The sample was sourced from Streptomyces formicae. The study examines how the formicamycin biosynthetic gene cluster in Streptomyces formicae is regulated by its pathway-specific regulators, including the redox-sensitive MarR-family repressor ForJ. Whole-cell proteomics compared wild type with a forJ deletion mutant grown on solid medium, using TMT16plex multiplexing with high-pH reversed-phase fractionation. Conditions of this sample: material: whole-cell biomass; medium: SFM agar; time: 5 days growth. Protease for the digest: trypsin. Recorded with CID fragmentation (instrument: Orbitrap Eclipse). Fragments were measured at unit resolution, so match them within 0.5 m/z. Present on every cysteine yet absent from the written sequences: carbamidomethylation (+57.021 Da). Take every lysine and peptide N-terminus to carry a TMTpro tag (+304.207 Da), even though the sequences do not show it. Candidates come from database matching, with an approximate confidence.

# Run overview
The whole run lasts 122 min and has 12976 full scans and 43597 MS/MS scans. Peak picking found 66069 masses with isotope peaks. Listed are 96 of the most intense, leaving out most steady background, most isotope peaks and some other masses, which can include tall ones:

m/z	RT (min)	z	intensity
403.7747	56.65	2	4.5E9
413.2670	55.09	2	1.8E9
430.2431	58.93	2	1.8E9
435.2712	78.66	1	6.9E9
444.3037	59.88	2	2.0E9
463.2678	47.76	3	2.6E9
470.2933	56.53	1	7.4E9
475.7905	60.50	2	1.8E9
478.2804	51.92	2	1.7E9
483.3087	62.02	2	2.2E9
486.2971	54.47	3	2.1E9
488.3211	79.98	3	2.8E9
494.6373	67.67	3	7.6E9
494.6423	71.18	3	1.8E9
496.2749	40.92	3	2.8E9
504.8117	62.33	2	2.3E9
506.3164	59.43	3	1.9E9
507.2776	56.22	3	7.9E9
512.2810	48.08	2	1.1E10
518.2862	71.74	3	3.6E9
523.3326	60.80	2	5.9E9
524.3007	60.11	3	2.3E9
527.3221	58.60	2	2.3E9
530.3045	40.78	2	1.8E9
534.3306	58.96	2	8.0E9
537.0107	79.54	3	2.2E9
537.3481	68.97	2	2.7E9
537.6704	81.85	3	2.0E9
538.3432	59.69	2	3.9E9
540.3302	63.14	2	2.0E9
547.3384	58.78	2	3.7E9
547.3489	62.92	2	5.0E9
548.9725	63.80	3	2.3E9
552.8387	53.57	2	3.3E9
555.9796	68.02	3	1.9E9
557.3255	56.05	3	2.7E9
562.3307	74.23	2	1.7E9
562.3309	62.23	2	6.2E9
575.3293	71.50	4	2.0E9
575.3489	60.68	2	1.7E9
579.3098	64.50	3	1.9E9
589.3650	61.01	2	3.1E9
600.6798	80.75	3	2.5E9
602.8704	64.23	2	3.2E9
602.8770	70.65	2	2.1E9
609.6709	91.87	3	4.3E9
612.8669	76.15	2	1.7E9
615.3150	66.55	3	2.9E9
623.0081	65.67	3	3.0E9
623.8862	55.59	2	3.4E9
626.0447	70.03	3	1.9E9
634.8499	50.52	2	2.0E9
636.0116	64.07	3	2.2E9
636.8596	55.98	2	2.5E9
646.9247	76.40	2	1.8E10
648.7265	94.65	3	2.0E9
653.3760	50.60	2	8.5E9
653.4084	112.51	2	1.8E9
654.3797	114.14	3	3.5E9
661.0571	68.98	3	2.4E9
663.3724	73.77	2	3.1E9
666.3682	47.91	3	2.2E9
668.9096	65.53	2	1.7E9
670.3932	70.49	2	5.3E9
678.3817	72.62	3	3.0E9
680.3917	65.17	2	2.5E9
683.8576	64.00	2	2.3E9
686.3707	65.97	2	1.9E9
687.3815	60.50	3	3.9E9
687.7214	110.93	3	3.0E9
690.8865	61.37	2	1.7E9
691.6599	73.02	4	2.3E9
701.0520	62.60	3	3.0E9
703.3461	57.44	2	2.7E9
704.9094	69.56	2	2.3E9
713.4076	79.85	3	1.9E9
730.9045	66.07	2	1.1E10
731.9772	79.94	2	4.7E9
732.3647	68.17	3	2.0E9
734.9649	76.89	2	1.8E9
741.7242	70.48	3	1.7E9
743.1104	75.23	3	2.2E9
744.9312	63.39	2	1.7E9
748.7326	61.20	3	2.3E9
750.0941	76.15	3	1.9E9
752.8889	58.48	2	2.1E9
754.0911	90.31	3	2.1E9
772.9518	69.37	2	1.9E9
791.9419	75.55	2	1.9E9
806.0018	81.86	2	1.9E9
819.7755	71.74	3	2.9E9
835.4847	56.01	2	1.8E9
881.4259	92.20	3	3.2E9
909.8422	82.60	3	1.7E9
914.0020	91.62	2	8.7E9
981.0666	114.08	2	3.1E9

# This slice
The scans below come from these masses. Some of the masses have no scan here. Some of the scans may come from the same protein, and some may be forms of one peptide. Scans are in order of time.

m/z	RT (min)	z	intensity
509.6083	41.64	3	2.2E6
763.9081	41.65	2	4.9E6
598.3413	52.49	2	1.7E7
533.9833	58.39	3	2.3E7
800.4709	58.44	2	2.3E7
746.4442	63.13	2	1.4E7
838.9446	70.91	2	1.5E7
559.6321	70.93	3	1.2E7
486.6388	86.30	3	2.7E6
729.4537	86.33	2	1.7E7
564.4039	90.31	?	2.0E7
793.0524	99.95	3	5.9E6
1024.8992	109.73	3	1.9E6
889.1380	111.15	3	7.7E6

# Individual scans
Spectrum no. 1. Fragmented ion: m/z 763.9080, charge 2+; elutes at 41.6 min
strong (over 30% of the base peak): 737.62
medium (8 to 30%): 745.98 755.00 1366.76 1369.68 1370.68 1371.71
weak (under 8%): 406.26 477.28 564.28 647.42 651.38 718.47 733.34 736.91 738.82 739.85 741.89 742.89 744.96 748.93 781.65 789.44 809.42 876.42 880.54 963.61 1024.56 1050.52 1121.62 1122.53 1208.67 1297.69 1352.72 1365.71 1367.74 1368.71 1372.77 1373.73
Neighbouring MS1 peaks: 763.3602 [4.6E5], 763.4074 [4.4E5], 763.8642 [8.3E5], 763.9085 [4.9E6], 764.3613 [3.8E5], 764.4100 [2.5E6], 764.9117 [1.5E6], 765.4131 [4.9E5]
Sequence: TASSSAAGSLAGSR [confident]
Fragment matches:
- 755.00: prec-H2O 2+
- 1121.62: y(13)
- 1050.52: y(12)
- 406.26: b(1)
- 880.54: b(7)
- 963.61: y(11)
- 781.65: a(6)
- 647.42: y(7)
- 1208.67: b(11)
- 1352.72: b(13)
- 1122.53: y(13) M+1
- 1024.56: b(9)

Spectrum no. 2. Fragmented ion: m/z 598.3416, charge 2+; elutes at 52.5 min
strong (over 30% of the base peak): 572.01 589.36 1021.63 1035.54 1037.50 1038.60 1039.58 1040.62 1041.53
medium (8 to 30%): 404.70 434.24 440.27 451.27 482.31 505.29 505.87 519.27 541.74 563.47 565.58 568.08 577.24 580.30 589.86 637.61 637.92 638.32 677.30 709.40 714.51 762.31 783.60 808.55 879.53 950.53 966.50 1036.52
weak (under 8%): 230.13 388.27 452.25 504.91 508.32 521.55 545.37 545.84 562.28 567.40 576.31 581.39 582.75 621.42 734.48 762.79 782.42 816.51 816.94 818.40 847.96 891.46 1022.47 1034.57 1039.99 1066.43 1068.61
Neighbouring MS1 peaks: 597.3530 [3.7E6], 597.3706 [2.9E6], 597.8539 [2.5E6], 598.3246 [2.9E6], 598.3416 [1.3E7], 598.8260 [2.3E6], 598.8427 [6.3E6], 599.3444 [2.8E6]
Sequence: EQFVAAAR [fairly confident]
Fragment matches:
- 589.36: prec-H2O 2+
- 1021.63: b(7)
- 762.31: y(7)
- 434.24: b(1)
- 709.40: b(3)
- 950.53: b(6)
- 879.53: b(5)
- 808.55: b(4)
- 562.28: b(2)
- 1022.47: b(7) M+1
- 388.27: y(4)
- 545.37: b(2)-NH3

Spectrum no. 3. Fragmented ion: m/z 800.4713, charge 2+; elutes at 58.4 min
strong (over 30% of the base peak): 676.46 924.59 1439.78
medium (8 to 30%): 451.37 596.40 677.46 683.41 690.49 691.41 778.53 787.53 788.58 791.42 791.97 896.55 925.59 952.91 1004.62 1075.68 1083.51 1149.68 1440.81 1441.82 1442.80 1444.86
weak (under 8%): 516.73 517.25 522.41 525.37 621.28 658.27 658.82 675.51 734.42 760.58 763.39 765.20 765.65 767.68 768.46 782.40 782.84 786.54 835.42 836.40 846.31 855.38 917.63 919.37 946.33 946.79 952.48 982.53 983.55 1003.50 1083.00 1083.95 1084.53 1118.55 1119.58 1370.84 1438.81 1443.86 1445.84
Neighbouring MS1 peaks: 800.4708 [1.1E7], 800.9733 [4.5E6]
Sequence: GYASLQPGAK [confident]
Fragment matches:
- 676.46: y(4)
- 924.59: b(6)
- 787.53: y(5)-NH3
- 778.53: b(5)-H2O
- 451.37: y(1)
- 596.40: b(3)
- 683.41: b(4)
- 1004.62: y(7)
- 925.59: b(6) M+1
- 791.42: prec-H2O 2+
- 1149.68: b(9)
- 1075.68: y(8)
- 896.55: a(6)
- 677.46: y(4) M+1
- 525.37: b(2)
- 768.46: a(5)
- 786.54: y(5)-H2O
- 917.63: y(6)
- 522.41: y(2)
- 1003.50: b(7)-H2O

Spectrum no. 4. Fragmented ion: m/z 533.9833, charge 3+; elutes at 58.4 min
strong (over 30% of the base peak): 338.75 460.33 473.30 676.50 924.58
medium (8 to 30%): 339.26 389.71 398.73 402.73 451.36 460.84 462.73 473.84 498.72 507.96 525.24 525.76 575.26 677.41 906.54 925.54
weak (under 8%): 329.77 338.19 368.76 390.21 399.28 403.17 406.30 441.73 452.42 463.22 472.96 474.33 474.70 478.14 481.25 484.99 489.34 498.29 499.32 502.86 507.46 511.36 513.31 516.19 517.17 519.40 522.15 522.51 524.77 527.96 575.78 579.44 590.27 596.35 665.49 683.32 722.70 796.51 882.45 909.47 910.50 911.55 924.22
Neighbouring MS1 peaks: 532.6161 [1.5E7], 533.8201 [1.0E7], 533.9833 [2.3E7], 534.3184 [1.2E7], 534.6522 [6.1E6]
The same neutral mass as scan 3, at another charge and at about the same time. The peaks in common include that scan's b(2), b(3), b(4), b(6), y(1) and y(4).
Sequence: GYASLQPGAK [confident]
Fragment matches:
- 338.75: y(4) 2+
- 924.58: b(6)
- 676.50: y(4)
- 389.71: b(5)-H2O 2+
- 398.73: b(5) 2+
- 525.24: b(2)
- 451.36: y(1)
- 462.73: b(6) 2+
- 575.26: b(9) 2+
- 925.54: b(6) M+1
- 402.73: y(5) 2+
- 677.41: y(4) M+1
- 906.54: b(6)-H2O
- 796.51: b(5)
- 683.32: b(4)
- 579.44: y(3)
- 452.42: y(1) M+1
- 511.36: b(7) 2+
- 596.35: b(3)

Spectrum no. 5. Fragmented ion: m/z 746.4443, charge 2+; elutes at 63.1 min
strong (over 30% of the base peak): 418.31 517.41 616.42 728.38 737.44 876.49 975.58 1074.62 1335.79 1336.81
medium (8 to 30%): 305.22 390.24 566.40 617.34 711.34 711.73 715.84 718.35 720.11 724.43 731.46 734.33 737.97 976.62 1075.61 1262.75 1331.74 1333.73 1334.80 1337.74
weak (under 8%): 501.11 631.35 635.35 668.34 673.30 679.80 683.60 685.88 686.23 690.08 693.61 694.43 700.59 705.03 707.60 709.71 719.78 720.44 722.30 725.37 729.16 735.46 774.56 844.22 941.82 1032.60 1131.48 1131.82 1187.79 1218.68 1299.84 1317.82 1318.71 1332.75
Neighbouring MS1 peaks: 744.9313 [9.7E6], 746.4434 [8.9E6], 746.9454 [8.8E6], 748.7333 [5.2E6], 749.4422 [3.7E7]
Sequence: LVVGTSGNVSVR [confident]
Fragment matches:
- 1074.62: y(11)
- 975.58: y(10)
- 517.41: b(2)
- 876.49: y(9)
- 616.42: b(3)
- 418.31: b(1)
- 737.44: prec-H2O 2+
- 1075.61: y(11) M+1
- 390.24: a(1)
- 976.62: y(10) M+1
- 718.35: y(7)
- 617.34: b(3) M+1
- 1131.82: b(9)
- 1218.68: b(10)
- 1299.84: b(11)-H2O
- 774.56: b(5)
- 1317.82: b(11)
- 631.35: y(6)
- 1032.60: b(8)
- 1318.71: b(11) M+1

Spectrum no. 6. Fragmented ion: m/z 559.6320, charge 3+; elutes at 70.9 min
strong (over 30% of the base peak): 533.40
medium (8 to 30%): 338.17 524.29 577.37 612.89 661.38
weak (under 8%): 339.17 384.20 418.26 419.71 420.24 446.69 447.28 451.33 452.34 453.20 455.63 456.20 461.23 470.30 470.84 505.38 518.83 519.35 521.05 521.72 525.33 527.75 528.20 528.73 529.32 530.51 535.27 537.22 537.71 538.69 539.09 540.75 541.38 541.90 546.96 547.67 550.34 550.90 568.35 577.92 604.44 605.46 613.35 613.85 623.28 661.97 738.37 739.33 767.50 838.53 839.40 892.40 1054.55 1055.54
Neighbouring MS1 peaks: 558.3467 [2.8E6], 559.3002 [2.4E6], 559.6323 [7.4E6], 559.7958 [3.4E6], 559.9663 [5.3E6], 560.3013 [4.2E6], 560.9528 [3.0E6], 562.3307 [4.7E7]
Sequence: VTVYATDVADYR [confident]
Fragment matches:
- 524.29: y(4)
- 661.38: b(10)-H2O 2+
- 612.89: b(9) 2+
- 577.37: b(8) 2+
- 338.17: y(2)
- 604.44: b(3)
- 453.20: y(3)
- 623.28: y(5)
- 518.83: b(7)-H2O 2+
- 839.40: y(7)
- 767.50: b(4)
- 420.24: y(7) 2+
- 470.30: b(6) 2+
- 738.37: y(6)
- 838.53: b(5)
- 568.35: b(8)-H2O 2+
- 537.22: y(9) 2+
- 605.46: b(3) M+1
- 525.33: y(4) M+1
- 739.33: y(6) M+1

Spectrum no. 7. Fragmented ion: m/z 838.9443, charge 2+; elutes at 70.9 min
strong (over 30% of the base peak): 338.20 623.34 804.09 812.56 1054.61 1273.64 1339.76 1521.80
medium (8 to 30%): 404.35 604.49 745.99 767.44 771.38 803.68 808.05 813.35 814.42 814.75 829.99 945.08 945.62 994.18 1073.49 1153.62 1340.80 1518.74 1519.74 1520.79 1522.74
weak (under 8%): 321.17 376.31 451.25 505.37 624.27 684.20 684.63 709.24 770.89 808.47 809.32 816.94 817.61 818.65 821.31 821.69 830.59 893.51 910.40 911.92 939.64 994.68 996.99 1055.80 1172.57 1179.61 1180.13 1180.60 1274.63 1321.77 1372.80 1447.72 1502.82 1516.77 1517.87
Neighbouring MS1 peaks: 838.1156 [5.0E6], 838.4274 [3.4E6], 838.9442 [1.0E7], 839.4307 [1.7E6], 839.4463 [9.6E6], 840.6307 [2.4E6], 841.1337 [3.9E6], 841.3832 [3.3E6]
The same neutral mass as scan 6, at another charge and at about the same time. The peaks in common include that scan's b(3), b(4), y(2) and y(5).
Sequence: VTVYATDVADYR [confident]
Fragment matches:
- 1339.76: b(10)
- 338.20: y(2)
- 1273.64: y(11)
- 1054.61: b(7)
- 623.34: y(5)
- 404.35: b(1)
- 1073.49: y(9)
- 767.44: b(4)
- 829.99: prec-H2O 2+
- 1340.80: b(10) M+1
- 604.49: b(3)
- 1153.62: b(8)
- 939.64: b(6)
- 1274.63: y(11) M+1
- 910.40: y(8)
- 505.37: b(2)
- 376.31: a(1)
- 1172.57: y(10)
- 1502.82: b(11)
- 321.17: y(2)-NH3
- 1055.80: b(7) M+1
- 1321.77: b(10)-H2O
- 624.27: y(5) M+1
- 893.51: y(8)-NH3

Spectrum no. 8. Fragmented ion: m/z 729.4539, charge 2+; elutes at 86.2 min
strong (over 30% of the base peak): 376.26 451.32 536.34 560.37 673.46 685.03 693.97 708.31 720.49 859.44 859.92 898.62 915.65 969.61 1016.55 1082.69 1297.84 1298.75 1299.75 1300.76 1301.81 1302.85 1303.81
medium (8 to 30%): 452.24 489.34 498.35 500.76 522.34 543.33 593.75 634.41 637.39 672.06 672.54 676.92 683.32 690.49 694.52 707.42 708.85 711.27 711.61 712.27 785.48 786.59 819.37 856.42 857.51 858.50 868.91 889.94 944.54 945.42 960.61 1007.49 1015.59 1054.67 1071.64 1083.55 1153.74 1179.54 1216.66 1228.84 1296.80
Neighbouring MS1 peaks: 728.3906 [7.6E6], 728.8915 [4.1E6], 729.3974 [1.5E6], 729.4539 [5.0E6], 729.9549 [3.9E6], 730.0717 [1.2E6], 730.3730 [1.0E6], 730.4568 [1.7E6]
Sequence: ALALLERPVTA [confident]
Fragment matches:
- 536.34: b(7) 2+
- 1082.69: y(10)
- 685.03: b(10) 2+
- 720.49: prec-H2O 2+
- 969.61: y(9)
- 898.62: y(8)
- 915.65: b(6)
- 673.46: b(4)
- 376.26: b(1)
- 560.37: b(3)
- 543.33: y(5)
- 786.59: b(5)
- 1054.67: b(7)-NH3
- 489.34: b(2)
- 785.48: y(7)
- 634.41: b(9) 2+
- 672.54: y(6)
- 1083.55: y(10) M+1
- 1071.64: b(7)

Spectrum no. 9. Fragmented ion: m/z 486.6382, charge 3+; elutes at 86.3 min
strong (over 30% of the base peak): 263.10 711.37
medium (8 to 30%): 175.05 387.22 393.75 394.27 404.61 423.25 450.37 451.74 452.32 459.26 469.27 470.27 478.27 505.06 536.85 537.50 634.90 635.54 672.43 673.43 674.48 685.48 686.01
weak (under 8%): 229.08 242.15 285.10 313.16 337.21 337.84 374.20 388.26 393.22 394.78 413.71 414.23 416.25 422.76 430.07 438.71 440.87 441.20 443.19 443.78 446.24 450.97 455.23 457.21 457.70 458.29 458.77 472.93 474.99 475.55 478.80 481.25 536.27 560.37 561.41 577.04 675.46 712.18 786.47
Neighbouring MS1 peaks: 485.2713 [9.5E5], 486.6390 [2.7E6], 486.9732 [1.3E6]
The same neutral mass as scan 8, at another charge and at about the same time. Shared peaks include that scan's b(3), b(4), b(5), b(9) 2+ and y(6).
Sequence: ALALLERPVTA [fairly confident]
Fragment matches:
- 263.10: y(5)-H2O 2+ or b(5) 3+
- 634.90: b(9) 2+
- 673.43: b(4)
- 394.27: b(5) 2+
- 387.22: y(4)
- 672.43: y(6)
- 560.37: b(3)
- 786.47: b(5)

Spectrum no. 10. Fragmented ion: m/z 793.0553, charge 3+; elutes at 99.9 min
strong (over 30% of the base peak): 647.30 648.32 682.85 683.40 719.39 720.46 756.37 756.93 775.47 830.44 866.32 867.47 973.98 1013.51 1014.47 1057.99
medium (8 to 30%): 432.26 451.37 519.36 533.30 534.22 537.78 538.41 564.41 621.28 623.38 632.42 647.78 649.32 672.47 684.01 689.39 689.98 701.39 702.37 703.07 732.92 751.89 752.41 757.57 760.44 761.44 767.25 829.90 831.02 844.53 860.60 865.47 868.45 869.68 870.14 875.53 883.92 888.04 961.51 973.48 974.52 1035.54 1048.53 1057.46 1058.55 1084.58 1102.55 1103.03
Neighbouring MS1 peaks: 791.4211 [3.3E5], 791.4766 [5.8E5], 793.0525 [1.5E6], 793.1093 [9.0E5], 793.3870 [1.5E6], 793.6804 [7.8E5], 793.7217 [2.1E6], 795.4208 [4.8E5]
Sequence: TLLQDCEEAFFADTWAR [confident]
Fragment matches:
- 866.32: y(7)
- 682.85: b(9) 2+
- 648.32: y(5)
- 719.39: y(6)
- 756.37: b(10) 2+
- 867.47: y(7) M+1
- 1013.51: y(8)
- 647.30: b(8) 2+
- 720.46: y(6) M+1
- 760.44: b(4)
- 829.90: b(11) 2+
- 702.37: y(6)-NH3
- 649.32: y(5) M+1
- 865.47: b(12) 2+
- 519.36: b(2)
- 533.30: y(4)
- 632.42: b(3)
- 973.48: b(14) 2+
- 432.26: y(3)
- 751.89: y(12) 2+
- 1084.58: y(9)
- 875.53: b(5)
- 761.44: b(4) M+1
- 701.39: y(6)-H2O
- 1035.54: b(6)

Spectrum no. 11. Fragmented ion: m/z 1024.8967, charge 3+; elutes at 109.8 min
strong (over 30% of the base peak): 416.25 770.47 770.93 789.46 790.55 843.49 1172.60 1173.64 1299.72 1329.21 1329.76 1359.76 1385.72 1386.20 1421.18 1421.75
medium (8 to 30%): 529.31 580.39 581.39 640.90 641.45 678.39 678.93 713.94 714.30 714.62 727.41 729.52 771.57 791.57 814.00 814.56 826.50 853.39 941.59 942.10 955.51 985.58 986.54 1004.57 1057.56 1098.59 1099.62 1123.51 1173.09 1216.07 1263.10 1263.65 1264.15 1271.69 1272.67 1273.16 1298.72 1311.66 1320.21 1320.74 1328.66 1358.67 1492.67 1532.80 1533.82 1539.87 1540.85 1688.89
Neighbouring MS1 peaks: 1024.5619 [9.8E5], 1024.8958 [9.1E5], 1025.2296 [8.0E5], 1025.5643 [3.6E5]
Sequence: NEAGIPVITVGAISSWDDVNSLILAGR picked at isotope +1 [leaning]; or N(+0.98)EAGIPVITVGAISSWDDVNSLILAGR [doubtful]
The extra dalton could be deamidation or an isotope peak.
Fragment matches (top candidate):
- 1421.18: b(25) 2+
- 789.46: b(5)
- 1329.21: b(23) 2+
- 790.55: b(5) M+1
- 416.25: y(4)
- 1172.60: y(11)
- 1385.72: b(24) 2+
- 770.93: b(13) 2+
- 843.49: y(8)
- 678.39: b(11) 2+
- 985.58: b(7)
- 1298.72: b(10)
- 1539.87: b(13)
- 1216.07: b(21) 2+
- 729.52: y(7)
- 1098.59: b(8)
- 1358.67: y(12)
- 529.31: y(5)
- 1263.10: y(25) 2+ or b(22)-H2O 2+
- 814.00: b(14) 2+
- 941.59: b(16)-H2O 2+
- 1532.80: y(14)
- 986.54: b(7) M+1
- 826.50: y(8)-NH3
- 1057.56: y(10)
- 1099.62: b(8) M+1

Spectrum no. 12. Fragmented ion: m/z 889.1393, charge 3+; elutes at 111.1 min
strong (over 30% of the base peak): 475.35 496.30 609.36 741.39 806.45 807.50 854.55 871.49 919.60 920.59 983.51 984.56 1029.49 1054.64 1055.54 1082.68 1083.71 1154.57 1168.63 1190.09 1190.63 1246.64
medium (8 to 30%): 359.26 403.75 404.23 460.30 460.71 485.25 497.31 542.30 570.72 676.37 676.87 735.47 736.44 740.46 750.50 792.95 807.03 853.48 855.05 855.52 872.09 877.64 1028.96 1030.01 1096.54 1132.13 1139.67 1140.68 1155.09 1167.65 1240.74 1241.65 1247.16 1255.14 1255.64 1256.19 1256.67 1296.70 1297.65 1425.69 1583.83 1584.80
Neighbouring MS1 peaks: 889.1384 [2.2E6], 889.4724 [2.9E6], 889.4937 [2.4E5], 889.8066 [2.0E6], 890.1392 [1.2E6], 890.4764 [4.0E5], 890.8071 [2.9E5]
Sequence: VAPYALYGTEELAENMLHALR [confident]
Fragment matches:
- 919.60: b(6)
- 806.45: b(12) 2+ or b(5)
- 1054.64: y(9)
- 854.55: y(7)
- 1246.64: b(20) 2+
- 1055.54: y(9) M+1
- 1154.57: b(18) 2+
- 496.30: y(4)
- 1082.68: b(7)
- 920.59: b(6) M+1
- 1029.49: b(16) 2+
- 1190.09: b(19) 2+
- 983.51: y(8)
- 609.36: y(5)
- 475.35: b(2)
- 1167.65: y(10)
- 676.37: b(10)-H2O 2+
- 404.23: b(1)
- 1296.70: y(11)
- 735.47: b(4)
- 497.31: y(4) M+1
- 1139.67: b(8)
- 359.26: y(3)
- 403.75: b(5) 2+
- 1583.83: y(14)
- 460.30: b(6) 2+
- 1096.54: y(19) 2+
- 740.46: y(6)
- 1240.74: b(9)
- 1425.69: y(12)

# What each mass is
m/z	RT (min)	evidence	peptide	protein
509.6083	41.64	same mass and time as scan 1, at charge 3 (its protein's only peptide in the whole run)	TASSSAAGSLAGSR	Uncharacterized protein (A0A291Q6J4) (rests on one peptide)
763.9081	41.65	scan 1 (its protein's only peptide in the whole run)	TASSSAAGSLAGSR	Uncharacterized protein (A0A291Q6J4) (rests on one peptide)
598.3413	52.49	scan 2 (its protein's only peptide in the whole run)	EQFVAAAR	Anthraniloyl-CoA monooxygenase (A0A291QH52) (rests on one peptide)
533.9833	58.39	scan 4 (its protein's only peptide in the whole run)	GYASLQPGAK	Secreted protein (A0A291QJ30) (rests on one peptide)
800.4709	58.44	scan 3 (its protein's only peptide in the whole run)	GYASLQPGAK	Secreted protein (A0A291QJ30) (rests on one peptide)
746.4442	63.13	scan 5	LVVGTSGNVSVR	Ribulose-5-phosphate 4-epimerase-related epimerase and aldolase (A0A291Q4W4)
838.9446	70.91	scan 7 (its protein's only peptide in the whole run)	VTVYATDVADYR	Bona fide RidA/YjgF/TdcF/RutC subgroup (A0A291QI40) (rests on one peptide)
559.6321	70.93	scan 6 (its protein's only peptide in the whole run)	VTVYATDVADYR	Bona fide RidA/YjgF/TdcF/RutC subgroup (A0A291QI40) (rests on one peptide)
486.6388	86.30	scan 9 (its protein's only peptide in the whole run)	ALALLERPVTA	miaA (rests on one peptide)
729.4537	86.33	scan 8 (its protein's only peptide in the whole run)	ALALLERPVTA	miaA (rests on one peptide)
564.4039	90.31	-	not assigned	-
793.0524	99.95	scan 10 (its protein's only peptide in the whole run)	TLLQDCEEAFFADTWAR	HTH arsR-type domain-containing protein (A0A291QCR5) (rests on one peptide)
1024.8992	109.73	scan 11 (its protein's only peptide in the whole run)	NEAGIPVITVGAISSWDDVNSLILAGR picked at isotope +1 (uncertain)	Anthraniloyl-CoA monooxygenase (A0A291QH52) (rests on one peptide)
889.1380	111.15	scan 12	VAPYALYGTEELAENMLHALR	Ribulose-5-phosphate 4-epimerase-related epimerase and aldolase (A0A291Q4W4)

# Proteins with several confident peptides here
- Scans 2 and 11: 2 peptides of Anthraniloyl-CoA monooxygenase (KY5_6122, A0A291QH52). These scans cover residues 558-565 and 691-717 of its 777 residues.
- Scans 5 and 12: 2 peptides of Ribulose-5-phosphate 4-epimerase-related epimerase and aldolase (KY5_1763c, A0A291Q4W4). These scans cover residues 43-54 and 145-165 of its 235 residues.